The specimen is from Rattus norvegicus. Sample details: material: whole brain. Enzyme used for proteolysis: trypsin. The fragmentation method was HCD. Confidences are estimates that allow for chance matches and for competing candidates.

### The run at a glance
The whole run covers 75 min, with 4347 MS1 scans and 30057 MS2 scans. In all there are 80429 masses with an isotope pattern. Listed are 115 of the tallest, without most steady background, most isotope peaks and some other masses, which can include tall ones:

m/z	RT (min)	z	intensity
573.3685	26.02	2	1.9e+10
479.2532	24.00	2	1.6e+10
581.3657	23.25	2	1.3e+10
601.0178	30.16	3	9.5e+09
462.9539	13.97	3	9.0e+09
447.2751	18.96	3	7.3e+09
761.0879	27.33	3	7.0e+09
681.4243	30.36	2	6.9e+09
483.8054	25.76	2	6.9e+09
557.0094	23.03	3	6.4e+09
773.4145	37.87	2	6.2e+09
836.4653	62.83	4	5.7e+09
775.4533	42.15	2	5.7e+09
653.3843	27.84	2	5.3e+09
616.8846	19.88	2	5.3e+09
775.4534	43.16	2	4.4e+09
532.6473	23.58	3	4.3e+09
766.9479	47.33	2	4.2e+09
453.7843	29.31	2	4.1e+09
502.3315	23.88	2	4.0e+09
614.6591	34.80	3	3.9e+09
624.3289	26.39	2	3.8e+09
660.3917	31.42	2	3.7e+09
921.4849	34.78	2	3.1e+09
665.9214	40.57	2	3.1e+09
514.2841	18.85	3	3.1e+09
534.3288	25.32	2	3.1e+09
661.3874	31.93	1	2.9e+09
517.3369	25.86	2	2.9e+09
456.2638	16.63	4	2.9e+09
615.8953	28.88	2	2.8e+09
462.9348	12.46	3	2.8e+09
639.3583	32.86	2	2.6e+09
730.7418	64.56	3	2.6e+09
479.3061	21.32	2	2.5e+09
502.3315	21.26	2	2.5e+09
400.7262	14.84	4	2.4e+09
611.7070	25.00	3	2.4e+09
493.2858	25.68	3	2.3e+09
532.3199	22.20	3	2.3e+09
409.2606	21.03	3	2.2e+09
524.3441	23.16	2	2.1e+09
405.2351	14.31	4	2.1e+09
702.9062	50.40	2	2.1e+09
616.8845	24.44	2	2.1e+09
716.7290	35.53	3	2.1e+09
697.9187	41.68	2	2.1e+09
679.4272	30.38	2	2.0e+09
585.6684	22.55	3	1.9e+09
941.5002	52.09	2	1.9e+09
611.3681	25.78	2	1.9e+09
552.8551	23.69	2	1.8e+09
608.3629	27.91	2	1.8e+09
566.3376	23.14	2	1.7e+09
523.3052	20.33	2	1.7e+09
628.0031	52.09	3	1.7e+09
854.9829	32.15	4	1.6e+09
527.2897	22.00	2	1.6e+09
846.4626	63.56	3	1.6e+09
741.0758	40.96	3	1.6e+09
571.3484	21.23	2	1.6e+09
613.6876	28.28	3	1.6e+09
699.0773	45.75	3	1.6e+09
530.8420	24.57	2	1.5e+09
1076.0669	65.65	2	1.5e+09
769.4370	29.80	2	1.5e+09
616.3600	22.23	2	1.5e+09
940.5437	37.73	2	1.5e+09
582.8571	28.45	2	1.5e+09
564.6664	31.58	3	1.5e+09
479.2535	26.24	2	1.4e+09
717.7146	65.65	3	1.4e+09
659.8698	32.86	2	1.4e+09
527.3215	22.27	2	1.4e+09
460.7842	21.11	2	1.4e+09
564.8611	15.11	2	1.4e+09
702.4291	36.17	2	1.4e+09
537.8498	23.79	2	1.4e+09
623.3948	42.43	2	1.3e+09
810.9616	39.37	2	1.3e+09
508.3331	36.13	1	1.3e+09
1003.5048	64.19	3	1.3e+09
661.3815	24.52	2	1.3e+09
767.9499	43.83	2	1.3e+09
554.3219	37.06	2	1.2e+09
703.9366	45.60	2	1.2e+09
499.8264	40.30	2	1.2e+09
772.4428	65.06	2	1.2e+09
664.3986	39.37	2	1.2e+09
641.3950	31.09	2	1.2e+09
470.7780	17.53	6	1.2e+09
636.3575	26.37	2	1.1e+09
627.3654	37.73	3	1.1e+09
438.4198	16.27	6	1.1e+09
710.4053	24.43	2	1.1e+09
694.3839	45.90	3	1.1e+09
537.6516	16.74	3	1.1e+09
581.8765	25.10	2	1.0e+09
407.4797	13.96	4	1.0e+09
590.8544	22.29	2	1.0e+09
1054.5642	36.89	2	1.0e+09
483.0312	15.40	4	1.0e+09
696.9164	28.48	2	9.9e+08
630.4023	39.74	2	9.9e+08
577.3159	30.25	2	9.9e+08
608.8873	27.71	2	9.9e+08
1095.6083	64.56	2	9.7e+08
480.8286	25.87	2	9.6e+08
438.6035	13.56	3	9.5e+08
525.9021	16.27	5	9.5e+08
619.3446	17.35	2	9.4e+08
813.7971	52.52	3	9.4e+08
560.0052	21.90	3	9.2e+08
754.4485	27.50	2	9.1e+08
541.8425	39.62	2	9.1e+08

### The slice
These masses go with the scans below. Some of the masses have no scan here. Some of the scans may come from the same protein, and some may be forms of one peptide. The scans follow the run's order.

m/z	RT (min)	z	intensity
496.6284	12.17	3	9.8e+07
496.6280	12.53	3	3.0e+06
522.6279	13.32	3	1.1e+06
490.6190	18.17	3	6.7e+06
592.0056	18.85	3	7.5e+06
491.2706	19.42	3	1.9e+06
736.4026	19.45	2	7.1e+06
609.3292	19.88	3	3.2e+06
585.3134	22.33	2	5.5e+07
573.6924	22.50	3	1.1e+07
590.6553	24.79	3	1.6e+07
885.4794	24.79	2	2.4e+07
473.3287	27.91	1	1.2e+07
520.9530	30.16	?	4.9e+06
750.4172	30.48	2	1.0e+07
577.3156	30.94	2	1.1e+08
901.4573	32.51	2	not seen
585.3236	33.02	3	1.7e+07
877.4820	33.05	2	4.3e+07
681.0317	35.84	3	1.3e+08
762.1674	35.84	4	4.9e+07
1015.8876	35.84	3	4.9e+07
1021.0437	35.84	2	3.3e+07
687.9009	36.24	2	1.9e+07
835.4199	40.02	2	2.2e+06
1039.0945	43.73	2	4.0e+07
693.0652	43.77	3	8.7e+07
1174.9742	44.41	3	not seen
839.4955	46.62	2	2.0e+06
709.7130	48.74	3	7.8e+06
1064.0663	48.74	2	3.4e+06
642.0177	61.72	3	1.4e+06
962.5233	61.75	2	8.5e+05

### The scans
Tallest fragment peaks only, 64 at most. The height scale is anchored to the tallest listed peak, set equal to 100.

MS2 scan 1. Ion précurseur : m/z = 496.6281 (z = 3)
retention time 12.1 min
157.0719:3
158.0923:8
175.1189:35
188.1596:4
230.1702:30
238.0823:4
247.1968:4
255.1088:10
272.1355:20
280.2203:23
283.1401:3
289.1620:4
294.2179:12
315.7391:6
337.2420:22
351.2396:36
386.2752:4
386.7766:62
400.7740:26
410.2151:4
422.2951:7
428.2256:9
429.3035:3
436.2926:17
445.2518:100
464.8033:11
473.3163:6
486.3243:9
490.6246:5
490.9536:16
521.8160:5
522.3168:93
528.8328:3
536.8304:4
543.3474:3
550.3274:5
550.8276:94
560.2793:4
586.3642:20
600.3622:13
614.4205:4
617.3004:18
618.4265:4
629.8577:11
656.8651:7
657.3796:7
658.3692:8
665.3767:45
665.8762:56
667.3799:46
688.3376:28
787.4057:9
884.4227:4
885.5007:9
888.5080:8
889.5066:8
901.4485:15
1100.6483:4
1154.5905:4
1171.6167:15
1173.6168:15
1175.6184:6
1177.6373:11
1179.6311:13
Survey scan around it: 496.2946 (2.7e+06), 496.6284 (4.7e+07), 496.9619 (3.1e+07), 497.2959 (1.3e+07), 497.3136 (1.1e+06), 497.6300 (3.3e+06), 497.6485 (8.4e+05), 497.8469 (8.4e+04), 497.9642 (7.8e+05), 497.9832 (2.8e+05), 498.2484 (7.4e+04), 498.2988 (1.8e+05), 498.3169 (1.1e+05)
Assignment: [TMT6plex]-K[TMT6plex]NVAGDGVNR
Probability: 99%
Fragment matches: 445.2518 is y4; 550.8276 is b7^2+; 522.3168 is b6^2+; 351.2396 is b2^2+; 175.1189 is y1; 230.1702 is whole tag; 688.3376 is y7; 400.7740 is b3^2+; 272.1355 is y2-NH3; 617.3004 is y6; 436.2926 is b4^2+; 490.9536 is p-NH3^3+; 901.4485 is y9; 600.3622 is b8^2+; 294.2179 is b1^2+; 464.8033 is b5^2+; 428.2256 is y4-NH3; 787.4057 is y8; 158.0923 is y1-NH3; 657.3796 is b9^2+; 490.6246 is p-H2O^3+; 884.4227 is y9-NH3; 289.1620 is y2; 1100.6483 is b7; 560.2793 is y5

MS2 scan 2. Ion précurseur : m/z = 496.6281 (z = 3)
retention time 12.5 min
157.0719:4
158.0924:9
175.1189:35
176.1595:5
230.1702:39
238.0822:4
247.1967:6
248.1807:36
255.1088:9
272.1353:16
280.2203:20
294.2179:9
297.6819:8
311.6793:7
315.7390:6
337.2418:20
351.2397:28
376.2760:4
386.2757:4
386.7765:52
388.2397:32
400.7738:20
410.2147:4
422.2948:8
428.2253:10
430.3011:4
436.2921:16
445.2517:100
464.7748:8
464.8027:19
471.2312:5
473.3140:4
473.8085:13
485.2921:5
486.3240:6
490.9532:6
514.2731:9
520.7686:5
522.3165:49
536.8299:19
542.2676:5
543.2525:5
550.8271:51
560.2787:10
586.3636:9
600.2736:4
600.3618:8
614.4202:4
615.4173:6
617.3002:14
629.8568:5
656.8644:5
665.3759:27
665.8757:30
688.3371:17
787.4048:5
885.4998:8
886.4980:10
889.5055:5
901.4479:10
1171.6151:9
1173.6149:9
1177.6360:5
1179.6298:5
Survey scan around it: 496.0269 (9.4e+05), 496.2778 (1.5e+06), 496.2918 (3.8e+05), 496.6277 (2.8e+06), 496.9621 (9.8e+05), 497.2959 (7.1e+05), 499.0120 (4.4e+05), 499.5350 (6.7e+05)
Same precursor as scan 1 and at about the same time. Shared peaks include that scan's b8^2+, y1, y4, y5, y6, y7, y8 and y9.
Assignment: [TMT6plex]-K[TMT6plex]NVAGDGVNR
Probability: 99%
Fragment matches: 445.2517 is y4; 550.8271 is b7^2+; 522.3165 is b6^2+; 230.1702 is whole tag; 175.1189 is y1; 351.2397 is b2^2+; 400.7738 is b3^2+; 464.8027 is b5^2+; 688.3371 is y7; 272.1353 is y2-NH3; 436.2921 is b4^2+; 617.3002 is y6; 560.2787 is y5; 428.2253 is y4-NH3; 901.4479 is y9; 158.0924 is y1-NH3; 294.2179 is b1^2+; 600.3618 is b8^2+; 490.9532 is p-NH3^3+; 542.2676 is y5-H2O; 787.4048 is y8; 543.2525 is y5-NH3; 600.2736 is y6-NH3

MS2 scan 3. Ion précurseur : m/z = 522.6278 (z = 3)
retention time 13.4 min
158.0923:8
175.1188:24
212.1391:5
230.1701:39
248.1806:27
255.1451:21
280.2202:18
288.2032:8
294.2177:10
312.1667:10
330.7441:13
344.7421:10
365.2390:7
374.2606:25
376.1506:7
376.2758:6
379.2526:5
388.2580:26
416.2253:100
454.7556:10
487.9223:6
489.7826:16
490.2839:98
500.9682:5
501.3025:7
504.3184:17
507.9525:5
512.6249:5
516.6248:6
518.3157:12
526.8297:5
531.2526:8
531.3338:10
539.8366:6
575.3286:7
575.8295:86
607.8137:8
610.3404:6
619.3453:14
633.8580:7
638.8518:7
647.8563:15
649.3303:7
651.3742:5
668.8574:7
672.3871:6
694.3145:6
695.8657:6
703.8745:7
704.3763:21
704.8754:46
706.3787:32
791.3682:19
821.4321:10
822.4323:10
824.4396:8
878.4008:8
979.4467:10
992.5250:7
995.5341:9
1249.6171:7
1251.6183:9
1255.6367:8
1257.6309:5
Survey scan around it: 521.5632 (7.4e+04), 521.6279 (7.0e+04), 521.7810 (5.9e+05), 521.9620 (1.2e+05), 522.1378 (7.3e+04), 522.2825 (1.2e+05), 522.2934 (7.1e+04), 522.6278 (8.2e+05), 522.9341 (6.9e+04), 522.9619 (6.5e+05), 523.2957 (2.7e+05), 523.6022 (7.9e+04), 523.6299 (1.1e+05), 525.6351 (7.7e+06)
Assignment: [TMT6plex]-K[TMT6plex]TSPYDSGPR
Probability: 99%
Fragment matches: 416.2253 is y4; 575.8295 is b6^2+; 230.1701 is whole tag; 388.2580 is b3^2+; 175.1188 is y1; 255.1451 is y2-NH3; 791.3682 is y7; 647.8563 is b8^2+; 619.3453 is b7^2+; 518.3157 is b5^2+; 294.2177 is b1^2+; 312.1667 is y3-NH3; 979.4467 is y9; 344.7421 is b2^2+; 158.0923 is y1-NH3; 531.2526 is y5; 878.4008 is y8; 638.8518 is b8-H2O^2+; 376.1506 is internal PYD; 610.3404 is b7-H2O^2+; 694.3145 is y6; 516.6248 is p-H2O^3+; 379.2526 is b3-H2O^2+

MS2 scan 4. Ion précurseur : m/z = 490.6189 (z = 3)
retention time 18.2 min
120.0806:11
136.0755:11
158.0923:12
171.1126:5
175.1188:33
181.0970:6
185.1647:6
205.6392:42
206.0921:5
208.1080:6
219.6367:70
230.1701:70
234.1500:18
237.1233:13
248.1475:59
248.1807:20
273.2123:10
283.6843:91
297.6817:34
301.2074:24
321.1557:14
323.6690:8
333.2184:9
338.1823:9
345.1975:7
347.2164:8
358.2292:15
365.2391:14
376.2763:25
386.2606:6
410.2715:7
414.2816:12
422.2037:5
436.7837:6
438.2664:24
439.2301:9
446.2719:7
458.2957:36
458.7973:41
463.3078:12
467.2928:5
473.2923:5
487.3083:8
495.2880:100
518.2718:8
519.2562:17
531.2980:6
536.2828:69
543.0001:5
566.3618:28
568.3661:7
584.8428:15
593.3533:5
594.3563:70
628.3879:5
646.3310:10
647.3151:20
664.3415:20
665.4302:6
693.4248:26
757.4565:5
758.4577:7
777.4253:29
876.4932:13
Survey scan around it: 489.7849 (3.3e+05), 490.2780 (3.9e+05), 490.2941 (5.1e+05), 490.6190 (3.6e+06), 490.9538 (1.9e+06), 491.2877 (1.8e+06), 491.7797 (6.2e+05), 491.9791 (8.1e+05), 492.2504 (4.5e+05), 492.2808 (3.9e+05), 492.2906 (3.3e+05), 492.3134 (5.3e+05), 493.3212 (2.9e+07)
Assignment: [TMT6plex]-AHGVVIQPTYR
Probability: 99%
Fragment matches: 495.2880 is b3; 594.3563 is b4; 219.6367 is b2^2+; 230.1701 is whole tag; 536.2828 is y4; 248.1475 is b3^2+; 297.6817 is b4^2+; 175.1188 is y1; 777.4253 is y6; 566.3618 is a4; 693.4248 is b5; 301.2074 is b1; 438.2664 is b2; 664.3415 is y5; 647.3151 is y5-NH3; 519.2562 is y4-NH3; 321.1557 is y2-NH3; 876.4932 is y7; 158.0923 is y1-NH3; 136.0755 is immonium Y; 273.2123 is a1; 646.3310 is y5-H2O; 439.2301 is y3; 338.1823 is y2; 323.6690 is y5-H2O^2+; 347.2164 is b5^2+; 518.2718 is y4-H2O; 410.2715 is a2; 665.4302 is a5; 422.2037 is y3-NH3; 467.2928 is a3

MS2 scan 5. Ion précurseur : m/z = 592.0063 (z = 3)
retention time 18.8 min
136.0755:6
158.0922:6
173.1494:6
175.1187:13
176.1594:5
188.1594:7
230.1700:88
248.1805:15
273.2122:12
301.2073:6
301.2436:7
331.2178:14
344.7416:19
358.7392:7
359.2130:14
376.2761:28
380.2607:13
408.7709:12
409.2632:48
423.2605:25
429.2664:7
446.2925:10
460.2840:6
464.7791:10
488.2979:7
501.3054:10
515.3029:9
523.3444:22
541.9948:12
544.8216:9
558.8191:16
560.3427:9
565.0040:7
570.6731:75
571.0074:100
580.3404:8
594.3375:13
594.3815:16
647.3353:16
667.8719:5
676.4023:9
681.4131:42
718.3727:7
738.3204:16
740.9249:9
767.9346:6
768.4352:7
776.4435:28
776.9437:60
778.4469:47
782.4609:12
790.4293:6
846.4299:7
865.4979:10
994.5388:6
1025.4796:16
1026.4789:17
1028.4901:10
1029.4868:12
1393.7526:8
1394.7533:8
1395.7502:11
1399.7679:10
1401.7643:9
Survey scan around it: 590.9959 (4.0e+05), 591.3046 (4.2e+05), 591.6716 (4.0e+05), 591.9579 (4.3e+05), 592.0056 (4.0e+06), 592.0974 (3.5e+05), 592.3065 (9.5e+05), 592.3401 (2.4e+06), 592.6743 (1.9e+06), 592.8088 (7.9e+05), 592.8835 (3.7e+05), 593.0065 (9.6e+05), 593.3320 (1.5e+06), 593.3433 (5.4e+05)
Assignment: [TMT6plex]-EK[TMT6plex]EM[Oxidation]TSAFK[TMT6plex]
Probability: 99%
Fragment matches: 571.0074 is p-CH4SO^3+ M+1; 230.1700 is whole tag; 570.6731 is p-CH4SO^3+; 681.4131 is y4; 376.2761 is y1; 423.2605 is b3^2+; 523.3444 is y2; 594.3815 is y3; 331.2178 is a1; 359.2130 is b1; 782.4609 is y5; 865.4979 is y6-CH4SO; 358.7392 is b2^2+; 994.5388 is y7-CH4SO

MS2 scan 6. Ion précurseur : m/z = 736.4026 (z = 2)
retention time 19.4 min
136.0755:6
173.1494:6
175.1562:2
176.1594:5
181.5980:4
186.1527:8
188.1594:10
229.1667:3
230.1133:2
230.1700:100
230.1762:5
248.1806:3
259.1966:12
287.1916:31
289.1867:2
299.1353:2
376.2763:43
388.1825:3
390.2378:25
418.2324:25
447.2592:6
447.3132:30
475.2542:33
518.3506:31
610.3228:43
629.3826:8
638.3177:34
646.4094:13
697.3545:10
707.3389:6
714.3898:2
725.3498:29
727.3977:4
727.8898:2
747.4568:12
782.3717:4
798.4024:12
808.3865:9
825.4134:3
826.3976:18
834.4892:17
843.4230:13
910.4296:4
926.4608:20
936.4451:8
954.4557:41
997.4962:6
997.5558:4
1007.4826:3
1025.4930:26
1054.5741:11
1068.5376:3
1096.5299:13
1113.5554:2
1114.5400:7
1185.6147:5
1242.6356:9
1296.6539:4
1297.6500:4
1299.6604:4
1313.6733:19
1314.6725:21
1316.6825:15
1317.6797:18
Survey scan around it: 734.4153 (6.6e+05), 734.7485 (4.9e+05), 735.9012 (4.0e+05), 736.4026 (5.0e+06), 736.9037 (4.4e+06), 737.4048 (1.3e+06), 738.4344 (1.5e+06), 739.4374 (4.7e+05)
Assignment: [TMT6plex]-GMGYSTQAAK[TMT6plex]
Probability: 99%
Fragment matches: 230.1700 is whole tag; 376.2763 is y1; 610.3228 is a4; 954.4557 is b7; 638.3177 is b4; 475.2542 is b3; 287.1916 is b1; 518.3506 is y3; 447.3132 is y2; 725.3498 is b5; 1025.4930 is b8; 418.2324 is b2; 390.2378 is a2; 926.4608 is a7; 826.3976 is b6; 834.4892 is y6; 1096.5299 is b9; 646.4094 is y4; 798.4024 is a6; 747.4568 is y5; 259.1966 is a1; 1054.5741 is y8; 697.3545 is a5; 808.3865 is b6-H2O; 936.4451 is b7-H2O; 629.3826 is y4-NH3; 447.2592 is a3; 707.3389 is b5-H2O; 136.0755 is immonium Y; 997.4962 is a8; 1185.6147 is y9; 727.3977 is p-H2O^2+; 997.5558 is y7; 1007.4826 is b8-H2O; 1068.5376 is a9; 388.1825 is internal STQA; 230.1133 is internal TQ; 727.8898 is p-NH3^2+

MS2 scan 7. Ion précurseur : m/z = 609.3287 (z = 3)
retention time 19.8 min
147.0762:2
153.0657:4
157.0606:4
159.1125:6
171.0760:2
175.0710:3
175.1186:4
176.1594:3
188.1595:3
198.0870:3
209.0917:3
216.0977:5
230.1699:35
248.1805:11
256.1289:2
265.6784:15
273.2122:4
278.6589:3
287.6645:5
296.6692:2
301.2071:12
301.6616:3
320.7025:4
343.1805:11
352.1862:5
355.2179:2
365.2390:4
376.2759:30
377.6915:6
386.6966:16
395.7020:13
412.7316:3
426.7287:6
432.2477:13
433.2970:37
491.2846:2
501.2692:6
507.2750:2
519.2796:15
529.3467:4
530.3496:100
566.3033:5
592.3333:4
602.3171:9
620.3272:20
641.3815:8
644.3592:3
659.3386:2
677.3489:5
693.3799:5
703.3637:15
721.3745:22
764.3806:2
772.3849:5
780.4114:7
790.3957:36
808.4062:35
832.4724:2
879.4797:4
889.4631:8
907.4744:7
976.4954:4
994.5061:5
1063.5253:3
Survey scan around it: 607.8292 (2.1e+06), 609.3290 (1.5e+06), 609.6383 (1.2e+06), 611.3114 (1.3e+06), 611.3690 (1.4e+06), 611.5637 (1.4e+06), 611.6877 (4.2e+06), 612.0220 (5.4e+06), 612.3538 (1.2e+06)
Assignment: [TMT6plex]-AMSTTSVSSSQPGK[TMT6plex]
Probability: 99%
Fragment matches: 530.3496 is y3; 433.2970 is y2; 790.3957 is b6-H2O; 230.1699 is whole tag; 808.4062 is b6; 376.2759 is y1; 721.3745 is b5; 620.3272 is b4; 703.3637 is b5-H2O; 519.2796 is b3; 265.6784 is y3^2+; 432.2477 is b2; 301.2071 is b1; 602.3171 is b4-H2O; 641.3815 is y4-NH3; 889.4631 is b7-H2O; 907.4744 is b7; 780.4114 is a6; 501.2692 is b3-H2O; 216.0977 is internal SQ; 994.5061 is b8; 693.3799 is a5; 879.4797 is a7; 592.3333 is a4; 976.4954 is b8-H2O; 157.0606 is internal SS-H2O; 273.2122 is a1; 175.0710 is internal SS; 198.0870 is internal SQ-H2O; 1063.5253 is b9-H2O; 491.2846 is a3; 147.0762 is internal SS-CO; 832.4724 is y6

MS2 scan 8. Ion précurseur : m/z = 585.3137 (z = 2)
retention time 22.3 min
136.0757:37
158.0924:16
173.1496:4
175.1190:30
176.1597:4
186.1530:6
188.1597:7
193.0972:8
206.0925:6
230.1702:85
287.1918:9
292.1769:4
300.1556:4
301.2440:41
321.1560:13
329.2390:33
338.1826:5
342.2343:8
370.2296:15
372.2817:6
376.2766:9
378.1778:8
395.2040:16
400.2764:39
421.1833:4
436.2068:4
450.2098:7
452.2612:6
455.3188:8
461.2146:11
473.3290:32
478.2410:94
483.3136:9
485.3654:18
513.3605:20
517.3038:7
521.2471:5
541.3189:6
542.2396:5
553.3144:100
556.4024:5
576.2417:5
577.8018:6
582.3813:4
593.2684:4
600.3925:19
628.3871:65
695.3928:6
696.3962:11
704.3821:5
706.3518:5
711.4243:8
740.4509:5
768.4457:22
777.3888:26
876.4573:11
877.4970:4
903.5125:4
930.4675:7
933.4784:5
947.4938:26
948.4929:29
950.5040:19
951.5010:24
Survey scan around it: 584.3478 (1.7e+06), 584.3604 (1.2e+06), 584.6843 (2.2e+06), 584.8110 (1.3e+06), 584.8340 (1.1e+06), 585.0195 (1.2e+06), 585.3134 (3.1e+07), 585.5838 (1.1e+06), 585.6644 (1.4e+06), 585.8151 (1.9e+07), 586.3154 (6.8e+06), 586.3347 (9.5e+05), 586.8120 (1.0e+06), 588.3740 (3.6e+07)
Assignment: [TMT6plex]-VAIDM[Oxidation]GYR
Probability: 99%
Fragment matches: 553.3144 is p-CH4SO^2+; 478.2410 is y4-CH4SO; 230.1702 is whole tag; 628.3871 is b4; 301.2440 is a1; 400.2764 is b2; 136.0757 is immonium Y; 329.2390 is b1; 175.1190 is y1; 777.3888 is y7-CH4SO; 768.4457 is b6-CH4SO; 513.3605 is b3; 600.3925 is a4; 485.3654 is a3; 395.2040 is y3; 158.0924 is y1-NH3; 321.1560 is y2-NH3; 378.1778 is y3-NH3; 711.4243 is b5-CH4SO; 372.2817 is a2; 338.1826 is y2; 542.2396 is y4; 706.3518 is y6-CH4SO; 593.2684 is y5-CH4SO; 300.1556 is internal AID

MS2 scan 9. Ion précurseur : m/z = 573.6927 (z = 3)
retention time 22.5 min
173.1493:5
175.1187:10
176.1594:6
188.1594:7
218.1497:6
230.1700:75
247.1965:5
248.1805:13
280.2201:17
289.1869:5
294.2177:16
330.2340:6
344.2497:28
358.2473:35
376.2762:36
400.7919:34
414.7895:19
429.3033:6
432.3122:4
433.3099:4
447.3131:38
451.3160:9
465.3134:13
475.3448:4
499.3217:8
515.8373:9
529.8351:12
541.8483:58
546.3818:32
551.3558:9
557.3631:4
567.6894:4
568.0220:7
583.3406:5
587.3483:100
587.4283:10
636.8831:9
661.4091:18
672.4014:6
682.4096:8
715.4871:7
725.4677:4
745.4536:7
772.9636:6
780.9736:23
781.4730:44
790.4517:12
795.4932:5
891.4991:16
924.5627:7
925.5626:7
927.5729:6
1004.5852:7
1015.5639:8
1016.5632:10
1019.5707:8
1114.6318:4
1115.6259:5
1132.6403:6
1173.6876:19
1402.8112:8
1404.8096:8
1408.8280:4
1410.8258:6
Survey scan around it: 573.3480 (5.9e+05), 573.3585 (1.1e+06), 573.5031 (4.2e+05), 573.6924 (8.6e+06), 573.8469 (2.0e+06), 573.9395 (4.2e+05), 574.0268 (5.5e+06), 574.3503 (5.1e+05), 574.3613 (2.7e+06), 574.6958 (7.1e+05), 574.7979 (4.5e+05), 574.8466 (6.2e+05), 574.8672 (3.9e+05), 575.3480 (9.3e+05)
Assignment: [TMT6plex]-K[TMT6plex]QLTEDVAK[TMT6plex]
Probability: 99%
Fragment matches: 587.3483 is b6^2+; 230.1700 is whole tag; 447.3131 is y2; 376.2762 is y1; 358.2473 is b2^2+; 546.3818 is y3; 1173.6876 is b6; 414.7895 is b3^2+; 661.4091 is y4; 891.4991 is y6; 294.2177 is b1^2+; 465.3134 is b4^2+; 529.8351 is b5^2+; 790.4517 is y5; 587.4283 is b1; 636.8831 is b7^2+; 1004.5852 is y7; 568.0220 is p-NH3^3+; 715.4871 is b2; 672.4014 is b8^2+; 429.3033 is y2-H2O; 1132.6403 is y8; 1115.6259 is y8-NH3; 1114.6318 is y8-H2O; 567.6894 is p-H2O^3+

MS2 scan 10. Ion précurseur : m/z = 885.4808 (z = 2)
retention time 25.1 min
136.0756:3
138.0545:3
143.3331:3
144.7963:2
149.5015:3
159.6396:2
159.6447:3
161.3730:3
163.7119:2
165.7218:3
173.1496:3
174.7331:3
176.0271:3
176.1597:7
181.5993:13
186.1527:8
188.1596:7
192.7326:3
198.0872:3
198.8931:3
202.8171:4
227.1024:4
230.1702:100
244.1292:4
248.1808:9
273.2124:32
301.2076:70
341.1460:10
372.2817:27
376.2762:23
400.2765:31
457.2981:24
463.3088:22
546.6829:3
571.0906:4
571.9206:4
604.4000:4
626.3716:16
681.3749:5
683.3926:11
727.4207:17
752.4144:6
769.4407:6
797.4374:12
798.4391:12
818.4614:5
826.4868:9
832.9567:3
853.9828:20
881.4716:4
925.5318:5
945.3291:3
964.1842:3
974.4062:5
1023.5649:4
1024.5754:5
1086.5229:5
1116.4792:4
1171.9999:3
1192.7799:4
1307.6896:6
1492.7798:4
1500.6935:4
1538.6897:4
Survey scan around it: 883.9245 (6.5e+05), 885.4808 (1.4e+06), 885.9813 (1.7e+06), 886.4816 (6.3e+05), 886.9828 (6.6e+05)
Assignment: [TMT6plex]-AVGPENM[Oxidation]VTYSK[TMT6plex]
Probability: 99%
Fragment matches: 230.1702 is whole tag; 301.2076 is b1; 273.2124 is a1; 400.2765 is b2; 372.2817 is a2; 457.2981 is b3; 376.2762 is y1; 463.3088 is y2; 727.4207 is y4; 626.3716 is y3; 797.4374 is b6; 683.3926 is b5; 341.1460 is internal PEN; 826.4868 is y5; 769.4407 is a6; 1024.5754 is y7-CH4SO M+1; 1023.5649 is y7-CH4SO; 227.1024 is internal PE; 136.0756 is immonium Y

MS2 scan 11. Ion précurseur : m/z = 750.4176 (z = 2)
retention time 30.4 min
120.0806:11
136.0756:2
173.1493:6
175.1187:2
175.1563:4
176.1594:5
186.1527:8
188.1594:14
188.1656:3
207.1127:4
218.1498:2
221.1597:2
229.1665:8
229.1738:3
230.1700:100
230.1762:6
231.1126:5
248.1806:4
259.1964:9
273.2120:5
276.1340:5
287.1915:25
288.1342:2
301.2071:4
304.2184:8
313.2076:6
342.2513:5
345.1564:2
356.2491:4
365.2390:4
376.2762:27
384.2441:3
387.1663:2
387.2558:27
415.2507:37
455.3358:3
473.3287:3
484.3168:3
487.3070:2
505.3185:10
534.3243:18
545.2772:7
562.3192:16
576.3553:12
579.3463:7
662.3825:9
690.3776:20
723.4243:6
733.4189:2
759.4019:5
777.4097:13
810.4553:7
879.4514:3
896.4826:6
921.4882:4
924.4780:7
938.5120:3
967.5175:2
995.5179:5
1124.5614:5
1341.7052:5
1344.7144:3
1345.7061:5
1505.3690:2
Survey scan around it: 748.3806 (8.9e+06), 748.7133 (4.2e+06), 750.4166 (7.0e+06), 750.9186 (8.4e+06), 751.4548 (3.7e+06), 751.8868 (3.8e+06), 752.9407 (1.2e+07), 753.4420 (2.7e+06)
Assignment: [TMT6plex]-GQFQSFAEK[TMT6plex]
Probability: 99%
Fragment matches: 230.1700 is whole tag; 415.2507 is b2; 376.2762 is y1; 387.2558 is a2; 287.1915 is b1; 690.3776 is b4; 534.3243 is a3; 562.3192 is b3; 777.4097 is b5; 576.3553 is y3; 120.0806 is immonium F; 505.3185 is y2; 662.3825 is a4; 259.1964 is a1; 924.4780 is b6; 810.4553 is y5; 723.4243 is y4; 896.4826 is a6; 995.5179 is b7; 276.1340 is internal QF; 1124.5614 is b8; 759.4019 is b5-H2O; 921.4882 is y6-NH3; 938.5120 is y6; 967.5175 is a7; 487.3070 is y2-H2O

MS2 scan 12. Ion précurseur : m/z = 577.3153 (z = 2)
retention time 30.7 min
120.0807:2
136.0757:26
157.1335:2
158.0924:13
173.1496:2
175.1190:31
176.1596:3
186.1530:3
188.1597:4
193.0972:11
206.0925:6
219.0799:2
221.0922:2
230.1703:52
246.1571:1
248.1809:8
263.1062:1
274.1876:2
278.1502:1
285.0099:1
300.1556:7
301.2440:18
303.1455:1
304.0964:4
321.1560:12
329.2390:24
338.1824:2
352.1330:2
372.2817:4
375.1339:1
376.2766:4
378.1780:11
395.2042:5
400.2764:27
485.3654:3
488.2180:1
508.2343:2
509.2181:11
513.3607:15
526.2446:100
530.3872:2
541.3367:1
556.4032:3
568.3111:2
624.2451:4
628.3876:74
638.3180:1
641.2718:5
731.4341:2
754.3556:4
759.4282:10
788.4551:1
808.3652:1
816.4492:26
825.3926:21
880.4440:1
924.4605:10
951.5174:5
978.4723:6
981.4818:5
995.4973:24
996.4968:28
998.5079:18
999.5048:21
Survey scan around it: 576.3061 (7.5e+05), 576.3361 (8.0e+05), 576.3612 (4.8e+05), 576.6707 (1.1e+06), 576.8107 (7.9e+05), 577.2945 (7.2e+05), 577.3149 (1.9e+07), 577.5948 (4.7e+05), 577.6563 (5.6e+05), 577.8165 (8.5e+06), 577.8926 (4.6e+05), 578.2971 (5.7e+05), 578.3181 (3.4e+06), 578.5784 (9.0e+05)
Against scan 8, the neutral mass is about 16.00 Da lighter. Shared peaks include that scan's b1, b2, b3, b4, y1, y2 and y3. Moved by the same mass: scan 8's y4 to 526.2446.
Assignment: [TMT6plex]-VAIDMGYR
Probability: 99%
Fragment matches: 526.2446 is y4; 628.3876 is b4; 230.1703 is whole tag; 175.1190 is y1; 400.2764 is b2; 816.4492 is b6; 136.0757 is immonium Y; 329.2390 is b1; 825.3926 is y7; 301.2440 is a1; 513.3607 is b3; 158.0924 is y1-NH3; 321.1560 is y2-NH3; 509.2181 is y4-NH3; 378.1780 is y3-NH3; 193.0972 is internal GY-CO; 759.4282 is b5; 300.1556 is internal AID; 395.2042 is y3; 641.2718 is y5; 754.3556 is y6; 624.2451 is y5-NH3; 304.0964 is internal DMG; 372.2817 is a2; 485.3654 is a3; 352.1330 is internal MGY; 338.1824 is y2; 221.0922 is internal GY; 731.4341 is a5; 508.2343 is y4-H2O; 568.3111 is p-H2O^2+; 808.3652 is y7-NH3; 788.4551 is a6

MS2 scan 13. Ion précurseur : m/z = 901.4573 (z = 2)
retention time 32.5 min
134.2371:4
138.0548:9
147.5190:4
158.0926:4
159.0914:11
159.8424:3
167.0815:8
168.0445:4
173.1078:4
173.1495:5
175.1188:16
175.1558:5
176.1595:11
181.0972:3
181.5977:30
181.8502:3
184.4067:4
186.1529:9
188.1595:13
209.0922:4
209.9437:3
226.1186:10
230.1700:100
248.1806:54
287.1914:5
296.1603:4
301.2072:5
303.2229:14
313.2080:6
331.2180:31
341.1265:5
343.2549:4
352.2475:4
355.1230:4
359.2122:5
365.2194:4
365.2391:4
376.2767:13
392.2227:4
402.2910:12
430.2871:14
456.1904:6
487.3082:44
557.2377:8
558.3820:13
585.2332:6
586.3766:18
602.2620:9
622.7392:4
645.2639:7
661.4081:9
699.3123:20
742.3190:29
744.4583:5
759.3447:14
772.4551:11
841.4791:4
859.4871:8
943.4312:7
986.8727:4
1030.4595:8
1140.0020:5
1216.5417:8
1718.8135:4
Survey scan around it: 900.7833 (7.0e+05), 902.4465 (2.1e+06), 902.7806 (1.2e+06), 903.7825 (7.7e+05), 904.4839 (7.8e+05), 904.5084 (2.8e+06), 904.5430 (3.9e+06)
Assignment: [TMT6plex]-TVGVWSPSPPTC[Carbamidomethyl]ER
Probability: 99%
Fragment matches: 230.1700 is whole tag; 487.3082 is b3; 331.2180 is b1; 742.3190 is y6-NH3; 586.3766 is b4; 175.1188 is y1; 759.3447 is y6; 303.2229 is a1; 430.2871 is b2; 558.3820 is a4; 402.2910 is a2; 772.4551 is b5; 159.0914 is immonium W; 1216.5417 is y10; 859.4871 is b6; 1030.4595 is y9; 645.2639 is y5-NH3; 943.4312 is y8; 585.2332 is internal PPTC[Carbamidomethyl]E; 456.1904 is internal PPTC[Carbamidomethyl]; 744.4583 is a5; 841.4791 is b6-H2O; 296.1603 is internal PPT; 158.0926 is y1-NH3

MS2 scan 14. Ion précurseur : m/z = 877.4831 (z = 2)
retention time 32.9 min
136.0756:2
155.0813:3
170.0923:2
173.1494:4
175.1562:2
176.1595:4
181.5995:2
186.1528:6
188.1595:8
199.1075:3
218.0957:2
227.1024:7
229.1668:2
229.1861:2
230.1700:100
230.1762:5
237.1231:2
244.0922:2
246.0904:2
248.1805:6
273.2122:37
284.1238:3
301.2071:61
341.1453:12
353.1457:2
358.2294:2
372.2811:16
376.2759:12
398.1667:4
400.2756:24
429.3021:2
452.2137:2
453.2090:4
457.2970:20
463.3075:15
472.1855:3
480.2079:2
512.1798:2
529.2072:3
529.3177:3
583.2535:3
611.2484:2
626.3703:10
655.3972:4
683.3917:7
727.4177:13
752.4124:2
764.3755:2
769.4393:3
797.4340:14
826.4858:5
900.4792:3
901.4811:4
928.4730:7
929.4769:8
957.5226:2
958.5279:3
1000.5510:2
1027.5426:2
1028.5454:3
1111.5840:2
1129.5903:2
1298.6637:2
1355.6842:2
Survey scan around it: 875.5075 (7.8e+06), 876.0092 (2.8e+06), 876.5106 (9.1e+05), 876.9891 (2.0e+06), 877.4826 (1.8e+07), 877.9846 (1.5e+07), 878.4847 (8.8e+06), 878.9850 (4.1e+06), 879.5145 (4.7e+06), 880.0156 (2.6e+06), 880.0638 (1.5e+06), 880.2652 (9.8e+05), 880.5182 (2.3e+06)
Against scan 10, the neutral mass is about 16.00 Da lighter. Shared peaks include that scan's b3, b5, b6, y1, y2, y3, y4 and y5.
Assignment: [TMT6plex]-AVGPENMVTYSK[TMT6plex]
Probability: 99%
Fragment matches: 230.1700 is whole tag; 301.2071 is b1; 273.2122 is a1; 400.2756 is b2; 457.2970 is b3; 372.2811 is a2; 463.3075 is y2; 797.4340 is b6; 727.4177 is y4; 376.2759 is y1; 341.1453 is internal PEN; 626.3703 is y3; 929.4769 is b7 M+1; 683.3917 is b5; 928.4730 is b7; 227.1024 is internal PE; 826.4858 is y5; 398.1667 is internal GPEN; 655.3972 is a5; 284.1238 is internal GPE; 900.4792 is a7; 769.4393 is a6; 199.1075 is internal PE-CO; 472.1855 is internal PENM; 958.5279 is y6 M+1; 155.0813 is internal GP; 136.0756 is immonium Y; 957.5226 is y6; 246.0904 is internal NM; 429.3021 is a3; 1027.5426 is b8; 244.0922 is internal EN; 218.0957 is internal NM-CO

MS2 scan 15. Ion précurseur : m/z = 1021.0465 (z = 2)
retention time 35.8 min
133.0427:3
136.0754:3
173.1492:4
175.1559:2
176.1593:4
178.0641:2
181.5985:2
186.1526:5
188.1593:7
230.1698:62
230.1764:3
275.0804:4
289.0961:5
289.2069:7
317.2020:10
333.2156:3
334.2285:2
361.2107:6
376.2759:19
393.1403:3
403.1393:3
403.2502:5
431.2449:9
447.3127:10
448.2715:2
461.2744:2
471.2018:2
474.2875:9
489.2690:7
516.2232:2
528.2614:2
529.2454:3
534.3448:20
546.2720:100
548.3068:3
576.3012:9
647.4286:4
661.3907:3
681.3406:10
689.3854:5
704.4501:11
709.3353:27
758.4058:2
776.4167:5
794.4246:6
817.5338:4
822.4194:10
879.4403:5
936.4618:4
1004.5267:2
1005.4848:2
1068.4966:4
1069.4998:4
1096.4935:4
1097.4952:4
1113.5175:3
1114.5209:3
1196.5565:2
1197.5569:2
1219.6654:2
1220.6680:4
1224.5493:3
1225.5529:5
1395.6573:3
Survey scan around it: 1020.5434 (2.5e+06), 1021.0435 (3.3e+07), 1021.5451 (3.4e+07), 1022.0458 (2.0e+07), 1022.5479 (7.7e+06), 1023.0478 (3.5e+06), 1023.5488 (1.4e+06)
Assignment: [TMT6plex]-SNDYIGGC[Carbamidomethyl]QLGISAK[TMT6plex]
Probability: 99%
Fragment matches: 546.2720 is b3; 230.1698 is whole tag; 709.3353 is b4; 534.3448 is y3; 376.2759 is y1; 704.4501 is y5; 447.3127 is y2; 681.3406 is a4; 317.2020 is b1; 822.4194 is b5; 431.2449 is b2; 289.2069 is a1; 794.4246 is a5; 403.2502 is a2; 879.4403 is b6; 1225.5529 is b9 M+1; 289.0961 is internal C[Carbamidomethyl]Q; 1069.4998 is a8 M+1; 936.4618 is b7; 817.5338 is y6; 275.0804 is internal GGC[Carbamidomethyl]; 1068.4966 is a8; 647.4286 is y4; 1097.4952 is b8 M+1; 1096.4935 is b8; 1224.5493 is b9; 136.0754 is immonium Y; 393.1403 is internal NDY; 403.1393 is internal GGC[Carbamidomethyl]Q; 133.0427 is immonium C(cam); 529.2454 is b3-NH3; 528.2614 is b3-H2O; 1197.5569 is a9 M+1; 1219.6654 is y10; 1196.5565 is a9

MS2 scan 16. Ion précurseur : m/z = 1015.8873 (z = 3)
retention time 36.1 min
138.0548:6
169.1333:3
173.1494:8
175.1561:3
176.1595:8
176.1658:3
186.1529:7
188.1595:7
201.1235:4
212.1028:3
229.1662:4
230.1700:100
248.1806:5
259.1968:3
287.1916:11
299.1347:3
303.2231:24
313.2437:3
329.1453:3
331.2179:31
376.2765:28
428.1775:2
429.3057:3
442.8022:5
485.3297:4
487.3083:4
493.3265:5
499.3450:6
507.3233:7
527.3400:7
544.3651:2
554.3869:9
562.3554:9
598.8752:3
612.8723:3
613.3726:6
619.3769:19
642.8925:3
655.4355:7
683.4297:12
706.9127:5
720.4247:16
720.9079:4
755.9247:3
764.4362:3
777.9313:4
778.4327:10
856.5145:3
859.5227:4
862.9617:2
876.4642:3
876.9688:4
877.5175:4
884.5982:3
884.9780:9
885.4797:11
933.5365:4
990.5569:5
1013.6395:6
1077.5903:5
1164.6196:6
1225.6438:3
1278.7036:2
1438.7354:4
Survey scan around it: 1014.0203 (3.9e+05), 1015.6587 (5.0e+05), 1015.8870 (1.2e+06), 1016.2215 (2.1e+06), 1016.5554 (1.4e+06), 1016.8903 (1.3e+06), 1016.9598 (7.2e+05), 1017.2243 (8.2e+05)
Assignment: [TMT6plex]-TPVK[TMT6plex]EPNSENVDISSGGGVTGWK[TMT6plex]
Probability: 99%
Fragment matches: 230.1700 is whole tag; 331.2179 is b1; 376.2765 is y1; 303.2231 is a1; 619.3769 is y3; 720.4247 is y4; 683.4297 is internal PVK[TMT6plex]E; 885.4797 is b12^2+ M+1; 562.3554 is y2; 554.3869 is internal PVK[TMT6plex]; 884.9780 is b12^2+; 527.3400 is b3; 507.3233 is b5^2+; 1164.6196 is y10; 1013.6395 is b5; 499.3450 is a3; 990.5569 is y8; 442.8022 is b4^2+; 1077.5903 is y9; 201.1235 is internal IS; 487.3083 is internal K[TMT6plex]E; 876.9688 is b12-NH3^2+ M+1; 777.9313 is b10^2+; 720.9079 is b9^2+; 933.5365 is y7; 884.5982 is b4; 299.1347 is internal PNS; 876.4642 is b12-NH3^2+; 212.1028 is internal PN; 329.1453 is internal NVD; 612.8723 is b7^2+; 428.1775 is internal EPNS

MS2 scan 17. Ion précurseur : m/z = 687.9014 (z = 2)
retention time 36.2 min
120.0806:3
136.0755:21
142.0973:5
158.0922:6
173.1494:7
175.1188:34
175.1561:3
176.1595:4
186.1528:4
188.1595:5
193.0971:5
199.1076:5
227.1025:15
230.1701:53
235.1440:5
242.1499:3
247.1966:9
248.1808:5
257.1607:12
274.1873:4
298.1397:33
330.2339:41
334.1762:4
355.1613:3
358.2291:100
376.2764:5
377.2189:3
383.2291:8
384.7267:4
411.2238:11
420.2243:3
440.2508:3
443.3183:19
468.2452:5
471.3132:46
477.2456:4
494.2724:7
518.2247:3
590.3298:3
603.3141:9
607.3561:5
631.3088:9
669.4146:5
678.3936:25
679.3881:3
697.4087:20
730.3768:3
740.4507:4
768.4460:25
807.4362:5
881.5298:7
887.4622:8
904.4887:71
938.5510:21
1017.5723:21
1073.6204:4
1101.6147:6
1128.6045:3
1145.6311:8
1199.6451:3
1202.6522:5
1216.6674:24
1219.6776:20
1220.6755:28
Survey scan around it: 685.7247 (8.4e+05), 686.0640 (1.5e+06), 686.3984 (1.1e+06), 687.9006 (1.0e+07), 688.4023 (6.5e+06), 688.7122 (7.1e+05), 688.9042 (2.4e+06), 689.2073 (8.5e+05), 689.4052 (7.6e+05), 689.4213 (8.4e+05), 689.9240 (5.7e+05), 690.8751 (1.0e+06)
Assignment: [TMT6plex]-QIPEALGYVR
Probability: 99%
Fragment matches: 358.2291 is b1; 904.4887 is y8; 230.1701 is whole tag; 471.3132 is b2; 330.2339 is a1; 175.1188 is y1; 298.1397 is internal PEA; 678.3936 is y6; 768.4460 is b5; 136.0755 is immonium Y; 938.5510 is b7; 1017.5723 is y9; 697.4087 is b4; 443.3183 is a2; 227.1025 is internal PE; 257.1607 is y2-NH3; 411.2238 is internal IPEA; 631.3088 is internal PEALGY; 887.4622 is y8-NH3; 881.5298 is b6; 494.2724 is y4; 158.0922 is y1-NH3; 1101.6147 is b8; 468.2452 is internal PEALG; 199.1076 is internal PE-CO; 607.3561 is y5; 807.4362 is y7; 669.4146 is a4; 740.4507 is a5; 334.1762 is internal LGY; 274.1873 is y2; 477.2456 is y4-NH3; 1073.6204 is a8; 679.3881 is p-NH3^2+; 420.2243 is y3-NH3; 242.1499 is internal ALG; 590.3298 is y5-NH3

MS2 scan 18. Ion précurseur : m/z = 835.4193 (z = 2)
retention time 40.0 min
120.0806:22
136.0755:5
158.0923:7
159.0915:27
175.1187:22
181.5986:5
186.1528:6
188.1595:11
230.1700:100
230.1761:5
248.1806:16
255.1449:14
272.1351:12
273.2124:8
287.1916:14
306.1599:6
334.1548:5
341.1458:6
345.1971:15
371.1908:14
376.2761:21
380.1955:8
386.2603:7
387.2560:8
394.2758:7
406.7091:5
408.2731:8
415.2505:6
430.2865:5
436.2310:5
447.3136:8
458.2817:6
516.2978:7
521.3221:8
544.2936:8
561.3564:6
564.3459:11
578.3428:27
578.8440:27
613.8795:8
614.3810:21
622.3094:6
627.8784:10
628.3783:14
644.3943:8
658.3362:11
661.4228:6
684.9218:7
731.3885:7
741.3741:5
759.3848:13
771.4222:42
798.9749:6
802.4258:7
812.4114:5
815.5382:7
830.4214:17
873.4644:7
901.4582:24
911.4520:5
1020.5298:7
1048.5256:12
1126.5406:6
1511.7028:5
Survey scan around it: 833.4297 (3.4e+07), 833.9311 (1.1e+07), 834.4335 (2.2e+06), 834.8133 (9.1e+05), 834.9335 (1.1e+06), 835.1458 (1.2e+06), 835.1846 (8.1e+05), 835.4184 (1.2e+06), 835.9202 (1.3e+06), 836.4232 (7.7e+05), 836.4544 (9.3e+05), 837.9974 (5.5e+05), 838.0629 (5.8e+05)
Assignment: [TMT6plex]-GQENTAAFWFNR
Probability: 99%
Fragment matches: 230.1700 is whole tag; 159.0915 is immonium W; 901.4582 is b7; 175.1187 is y1; 120.0806 is immonium F; 830.4214 is b6; 287.1916 is b1; 759.3848 is b5; 1048.5256 is b8; 272.1351 is y2-NH3; 658.3362 is b4; 544.2936 is b3; 387.2560 is a2; 731.3885 is a5; 1020.5298 is a8; 516.2978 is a3; 802.4258 is a6; 158.0923 is y1-NH3; 873.4644 is a7; 415.2505 is b2; 622.3094 is y4; 1126.5406 is y9; 911.4520 is y7; 741.3741 is b5-H2O; 436.2310 is y3; 812.4114 is b6-H2O

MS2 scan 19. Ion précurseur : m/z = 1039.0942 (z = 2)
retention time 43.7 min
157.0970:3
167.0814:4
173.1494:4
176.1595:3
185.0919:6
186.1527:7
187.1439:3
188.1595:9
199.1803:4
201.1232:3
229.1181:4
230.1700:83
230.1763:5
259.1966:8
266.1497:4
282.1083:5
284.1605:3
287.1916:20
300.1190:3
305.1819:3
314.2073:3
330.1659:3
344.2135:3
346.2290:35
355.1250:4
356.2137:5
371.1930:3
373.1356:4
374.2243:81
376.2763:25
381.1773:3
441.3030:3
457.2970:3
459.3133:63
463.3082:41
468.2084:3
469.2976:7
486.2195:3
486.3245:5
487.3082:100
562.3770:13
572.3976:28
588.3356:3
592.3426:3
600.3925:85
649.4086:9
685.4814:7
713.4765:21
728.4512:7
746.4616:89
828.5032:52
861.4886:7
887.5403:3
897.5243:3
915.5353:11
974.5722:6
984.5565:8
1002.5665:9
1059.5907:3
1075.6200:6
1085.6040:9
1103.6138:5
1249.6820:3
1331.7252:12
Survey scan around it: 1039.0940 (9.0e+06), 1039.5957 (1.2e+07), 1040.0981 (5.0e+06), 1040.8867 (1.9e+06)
Assignment: [TMT6plex]-GSLLIDSSTIDPSVSK[TMT6plex]
Probability: 99%
Fragment matches: 487.3082 is b3; 746.4616 is y5; 600.3925 is b4; 230.1700 is whole tag; 374.2243 is b2; 459.3133 is a3; 828.5032 is b6; 463.3082 is y2; 346.2290 is a2; 572.3976 is a4; 376.2763 is y1; 713.4765 is b5; 287.1916 is b1; 562.3770 is y3; 1331.7252 is b11; 915.5353 is b7; 649.4086 is y4; 1002.5665 is b8; 1085.6040 is b9-H2O; 984.5565 is b8-H2O; 259.1966 is a1; 861.4886 is y6; 469.2976 is b3-H2O; 728.4512 is y5-H2O; 685.4814 is a5; 974.5722 is y7; 185.0919 is internal PS; 1075.6200 is y8; 1103.6138 is b9; 282.1083 is internal DPS-H2O; 356.2137 is b2-H2O; 229.1181 is internal ID; 167.0814 is internal PS-H2O; 266.1497 is internal PSV-H2O; 371.1930 is internal PSVS; 284.1605 is internal PSV; 300.1190 is internal DPS; 1249.6820 is y10; 330.1659 is internal TID; 887.5403 is a7; 897.5243 is b7-H2O; 201.1232 is internal SL; 157.0970 is internal PS-CO; 314.2073 is internal SLL

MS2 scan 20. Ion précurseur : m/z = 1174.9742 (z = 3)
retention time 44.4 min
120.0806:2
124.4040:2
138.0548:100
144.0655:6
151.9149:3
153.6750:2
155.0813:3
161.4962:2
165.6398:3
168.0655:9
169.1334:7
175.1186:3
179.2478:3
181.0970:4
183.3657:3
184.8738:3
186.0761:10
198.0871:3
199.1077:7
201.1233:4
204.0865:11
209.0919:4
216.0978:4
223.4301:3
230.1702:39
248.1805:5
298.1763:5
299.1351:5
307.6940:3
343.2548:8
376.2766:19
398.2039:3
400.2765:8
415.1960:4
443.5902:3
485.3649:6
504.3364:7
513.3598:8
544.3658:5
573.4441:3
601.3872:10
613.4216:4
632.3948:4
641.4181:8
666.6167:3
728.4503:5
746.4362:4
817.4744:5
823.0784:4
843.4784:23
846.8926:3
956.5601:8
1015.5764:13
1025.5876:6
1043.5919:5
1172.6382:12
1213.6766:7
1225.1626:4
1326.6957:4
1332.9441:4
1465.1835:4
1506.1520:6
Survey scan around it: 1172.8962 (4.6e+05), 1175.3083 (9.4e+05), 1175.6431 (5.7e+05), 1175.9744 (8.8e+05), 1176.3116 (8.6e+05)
Assignment: [TMT6plex]-LGLQSDISEPTISPVTNTVQPTPTANQQK[TMT6plex]
Probability: 99%
Fragment matches: 230.1702 is whole tag; 843.4784 is b6; 376.2766 is y1; 1015.5764 is y7; 1172.6382 is b9; 641.4181 is b4; 513.3598 is b3; 956.5601 is b7; 400.2765 is b2; 343.2548 is b1; 504.3364 is y2; 1213.6766 is y9; 485.3649 is a3; 1025.5876 is b8-H2O; 1043.5919 is b8; 298.1763 is internal ISP; 728.4503 is b5; 817.4744 is y5; 632.3948 is y3; 415.1960 is internal TANQ; 746.4362 is y4; 613.4216 is a4

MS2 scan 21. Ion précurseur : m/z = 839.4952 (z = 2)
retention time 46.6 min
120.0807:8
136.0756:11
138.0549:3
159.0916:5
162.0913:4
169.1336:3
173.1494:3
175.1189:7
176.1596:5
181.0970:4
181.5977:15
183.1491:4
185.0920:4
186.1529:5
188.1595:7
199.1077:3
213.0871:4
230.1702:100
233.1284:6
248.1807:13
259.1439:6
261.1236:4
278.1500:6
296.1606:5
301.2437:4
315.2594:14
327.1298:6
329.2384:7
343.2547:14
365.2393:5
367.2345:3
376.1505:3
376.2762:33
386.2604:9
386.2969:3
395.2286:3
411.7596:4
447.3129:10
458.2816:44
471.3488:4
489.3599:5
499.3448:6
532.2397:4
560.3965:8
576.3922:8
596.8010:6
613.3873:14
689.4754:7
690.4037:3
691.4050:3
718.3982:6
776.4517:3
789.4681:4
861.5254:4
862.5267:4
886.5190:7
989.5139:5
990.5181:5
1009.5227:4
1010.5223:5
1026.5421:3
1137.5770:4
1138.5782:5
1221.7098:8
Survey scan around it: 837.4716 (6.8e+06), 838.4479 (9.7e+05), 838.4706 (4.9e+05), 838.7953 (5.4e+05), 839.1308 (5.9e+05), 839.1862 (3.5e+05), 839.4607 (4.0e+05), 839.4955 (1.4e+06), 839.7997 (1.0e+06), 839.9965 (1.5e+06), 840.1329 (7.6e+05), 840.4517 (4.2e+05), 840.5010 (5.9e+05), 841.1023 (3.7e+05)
Assignment: [TMT6plex]-IDPYVGDISLK[TMT6plex]
Probability: 99%
Fragment matches: 230.1702 is whole tag; 458.2816 is b2; 376.2762 is y1; 343.2547 is b1; 315.2594 is a1; 136.0756 is immonium Y; 576.3922 is y3; 689.4754 is y4; 718.3982 is b4; 489.3599 is y2; 990.5181 is b7 M+1; 989.5139 is b7; 862.5267 is y6 M+1; 471.3488 is y2-H2O; 532.2397 is internal PYVGD; 861.5254 is y6; 376.1505 is internal DPY; 690.4037 is a4

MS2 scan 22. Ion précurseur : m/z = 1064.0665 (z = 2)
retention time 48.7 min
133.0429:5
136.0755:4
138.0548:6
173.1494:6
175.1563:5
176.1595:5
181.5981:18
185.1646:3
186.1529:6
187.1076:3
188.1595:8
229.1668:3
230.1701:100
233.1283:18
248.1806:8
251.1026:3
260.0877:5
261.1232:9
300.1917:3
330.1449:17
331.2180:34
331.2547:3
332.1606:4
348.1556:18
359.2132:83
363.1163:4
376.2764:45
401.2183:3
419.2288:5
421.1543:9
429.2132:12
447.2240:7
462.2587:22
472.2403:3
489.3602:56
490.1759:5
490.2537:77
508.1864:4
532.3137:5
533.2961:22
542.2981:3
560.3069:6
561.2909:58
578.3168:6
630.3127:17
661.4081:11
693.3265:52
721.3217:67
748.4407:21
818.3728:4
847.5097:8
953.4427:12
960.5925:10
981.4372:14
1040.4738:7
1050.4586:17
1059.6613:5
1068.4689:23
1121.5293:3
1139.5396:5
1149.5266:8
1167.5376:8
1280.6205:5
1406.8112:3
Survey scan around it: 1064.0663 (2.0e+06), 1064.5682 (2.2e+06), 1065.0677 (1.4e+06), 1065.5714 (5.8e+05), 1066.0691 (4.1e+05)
Assignment: [TMT6plex]-EMAC[Carbamidomethyl]PYSVLVSGDIK[TMT6plex]
Probability: 99%
Fragment matches: 230.1701 is whole tag; 359.2132 is b1; 490.2537 is b2; 721.3217 is b4; 561.2909 is b3; 489.3602 is y2; 693.3265 is a4; 376.2764 is y1; 331.2180 is a1; 1068.4689 is b7; 462.2587 is a2; 533.2961 is a3; 748.4407 is y5; 233.1283 is internal PY-CO; 348.1556 is internal PYS; 330.1449 is internal PYS-H2O; 1050.4586 is b7-H2O; 981.4372 is b6; 953.4427 is a6; 661.4081 is y4; 960.5925 is y7; 261.1232 is internal PY; 421.1543 is internal C[Carbamidomethyl]PY; 1167.5376 is b8; 847.5097 is y6; 1149.5266 is b8-H2O; 1040.4738 is a7; 447.2240 is internal PYSV; 560.3069 is internal PYSVL; 1059.6613 is y8; 1139.5396 is a8; 1280.6205 is b9; 133.0429 is immonium C(cam); 260.0877 is internal SGD; 508.1864 is internal C[Carbamidomethyl]PYS; 363.1163 is internal MAC[Carbamidomethyl]; 136.0755 is immonium Y; 818.3728 is b5; 472.2403 is b2-H2O; 1406.8112 is y11; 300.1917 is internal SVL; 251.1026 is internal YS; 187.1076 is internal SV

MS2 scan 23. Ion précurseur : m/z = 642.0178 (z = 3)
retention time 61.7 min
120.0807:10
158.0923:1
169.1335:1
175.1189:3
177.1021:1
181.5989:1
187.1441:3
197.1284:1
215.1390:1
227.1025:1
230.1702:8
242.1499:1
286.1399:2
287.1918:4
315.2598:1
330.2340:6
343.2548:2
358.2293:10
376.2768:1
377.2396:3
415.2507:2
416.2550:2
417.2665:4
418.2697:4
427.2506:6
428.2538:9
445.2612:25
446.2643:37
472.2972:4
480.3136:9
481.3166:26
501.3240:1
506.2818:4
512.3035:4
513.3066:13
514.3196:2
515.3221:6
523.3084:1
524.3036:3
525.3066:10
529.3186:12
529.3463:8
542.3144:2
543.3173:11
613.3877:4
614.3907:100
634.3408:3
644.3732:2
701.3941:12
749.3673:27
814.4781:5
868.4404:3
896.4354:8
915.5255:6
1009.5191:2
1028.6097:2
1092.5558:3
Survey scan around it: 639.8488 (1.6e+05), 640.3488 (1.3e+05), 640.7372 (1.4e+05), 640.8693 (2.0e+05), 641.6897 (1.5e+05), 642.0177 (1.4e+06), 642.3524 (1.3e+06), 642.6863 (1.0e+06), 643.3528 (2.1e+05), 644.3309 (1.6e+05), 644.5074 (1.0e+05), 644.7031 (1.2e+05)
Assignment: [TMT6plex]-FEQDFLTIGDLQLR
Probability: 99%
Fragment matches: 749.3673 is b4; 701.3941 is y6; 120.0807 is immonium F; 230.1702 is whole tag; 529.3463 is y4; 896.4354 is b5; 915.5255 is y8; 814.4781 is y7; 506.2818 is b2; 377.2396 is b1; 1092.5558 is b7-H2O; 175.1189 is y1; 634.3408 is b3; 868.4404 is a5; 644.3732 is y5; 1009.5191 is b6; 1028.6097 is y9; 286.1399 is internal IGD; 158.0923 is y1-NH3

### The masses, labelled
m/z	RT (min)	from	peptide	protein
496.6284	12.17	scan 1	[TMT6plex]-K[TMT6plex]NVAGDGVNR	Rph3a
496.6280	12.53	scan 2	[TMT6plex]-K[TMT6plex]NVAGDGVNR	Rph3a
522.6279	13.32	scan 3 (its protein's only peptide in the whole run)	[TMT6plex]-K[TMT6plex]TSPYDSGPR	Fam20b (rests on one peptide)
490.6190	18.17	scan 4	[TMT6plex]-AHGVVIQPTYR	Cd200
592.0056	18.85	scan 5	[TMT6plex]-EK[TMT6plex]EM[Oxidation]TSAFK[TMT6plex]	Mccc1
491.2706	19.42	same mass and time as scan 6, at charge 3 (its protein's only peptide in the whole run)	[TMT6plex]-GMGYSTQAAK[TMT6plex]	Nub1 (rests on one peptide)
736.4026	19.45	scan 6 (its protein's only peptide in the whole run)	[TMT6plex]-GMGYSTQAAK[TMT6plex]	Nub1 (rests on one peptide)
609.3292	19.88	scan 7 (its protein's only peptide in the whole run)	[TMT6plex]-AMSTTSVSSSQPGK[TMT6plex]	Dbnl (rests on one peptide)
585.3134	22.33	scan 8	[TMT6plex]-VAIDM[Oxidation]GYR	Akr1b1
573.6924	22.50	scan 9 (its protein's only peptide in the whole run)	[TMT6plex]-K[TMT6plex]QLTEDVAK[TMT6plex]	Otud6b (rests on one peptide)
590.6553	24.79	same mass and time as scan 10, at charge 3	[TMT6plex]-AVGPENM[Oxidation]VTYSK[TMT6plex]	Cd200
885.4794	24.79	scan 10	[TMT6plex]-AVGPENM[Oxidation]VTYSK[TMT6plex]	Cd200
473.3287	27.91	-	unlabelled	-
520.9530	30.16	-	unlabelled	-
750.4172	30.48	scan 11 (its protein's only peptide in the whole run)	[TMT6plex]-GQFQSFAEK[TMT6plex]	Slc35g2 (rests on one peptide)
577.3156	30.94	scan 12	[TMT6plex]-VAIDMGYR	Akr1b1
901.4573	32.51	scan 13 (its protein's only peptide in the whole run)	[TMT6plex]-TVGVWSPSPPTC[Carbamidomethyl]ER	C4bpa (rests on one peptide)
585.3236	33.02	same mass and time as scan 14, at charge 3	[TMT6plex]-AVGPENMVTYSK[TMT6plex]	Cd200
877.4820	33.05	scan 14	[TMT6plex]-AVGPENMVTYSK[TMT6plex]	Cd200
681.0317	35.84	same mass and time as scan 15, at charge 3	[TMT6plex]-SNDYIGGC[Carbamidomethyl]QLGISAK[TMT6plex]	Rph3a
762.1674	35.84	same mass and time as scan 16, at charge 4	[TMT6plex]-TPVK[TMT6plex]EPNSENVDISSGGGVTGWK[TMT6plex]	Rab10
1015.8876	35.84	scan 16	[TMT6plex]-TPVK[TMT6plex]EPNSENVDISSGGGVTGWK[TMT6plex]	Rab10
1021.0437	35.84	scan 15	[TMT6plex]-SNDYIGGC[Carbamidomethyl]QLGISAK[TMT6plex]	Rph3a
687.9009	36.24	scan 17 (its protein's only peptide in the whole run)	[TMT6plex]-QIPEALGYVR	Ttc7b (rests on one peptide)
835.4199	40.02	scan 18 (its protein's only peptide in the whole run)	[TMT6plex]-GQENTAAFWFNR	Map3k4 (rests on one peptide)
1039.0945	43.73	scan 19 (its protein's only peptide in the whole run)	[TMT6plex]-GSLLIDSSTIDPSVSK[TMT6plex]	Hibadh (rests on one peptide)
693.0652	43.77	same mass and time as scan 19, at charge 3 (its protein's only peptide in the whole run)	[TMT6plex]-GSLLIDSSTIDPSVSK[TMT6plex]	Hibadh (rests on one peptide)
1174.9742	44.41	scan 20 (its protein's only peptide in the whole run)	[TMT6plex]-LGLQSDISEPTISPVTNTVQPTPTANQQK[TMT6plex]	Wbp4 (rests on one peptide)
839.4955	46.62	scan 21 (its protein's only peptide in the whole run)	[TMT6plex]-IDPYVGDISLK[TMT6plex]	Fat2 (rests on one peptide)
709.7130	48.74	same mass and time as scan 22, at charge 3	[TMT6plex]-EMAC[Carbamidomethyl]PYSVLVSGDIK[TMT6plex]	Fam98b
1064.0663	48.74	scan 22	[TMT6plex]-EMAC[Carbamidomethyl]PYSVLVSGDIK[TMT6plex]	Fam98b
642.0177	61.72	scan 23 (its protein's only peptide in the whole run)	[TMT6plex]-FEQDFLTIGDLQLR	Pank2 (rests on one peptide)
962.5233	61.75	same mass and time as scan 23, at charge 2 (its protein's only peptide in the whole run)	[TMT6plex]-FEQDFLTIGDLQLR	Pank2 (rests on one peptide)

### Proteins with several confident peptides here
- Scans 1, 2 and 15: 2 peptides of Rabphilin-3A (Rph3a, P47709). These scans cover residues 84-93 and 637-651 of its 684 residues.
- Scans 4, 10 and 14: 2 peptides of Cd200 molecule (Cd200, A0A1W2Q5Z8). These scans cover residues 101-123 of its 310 residues.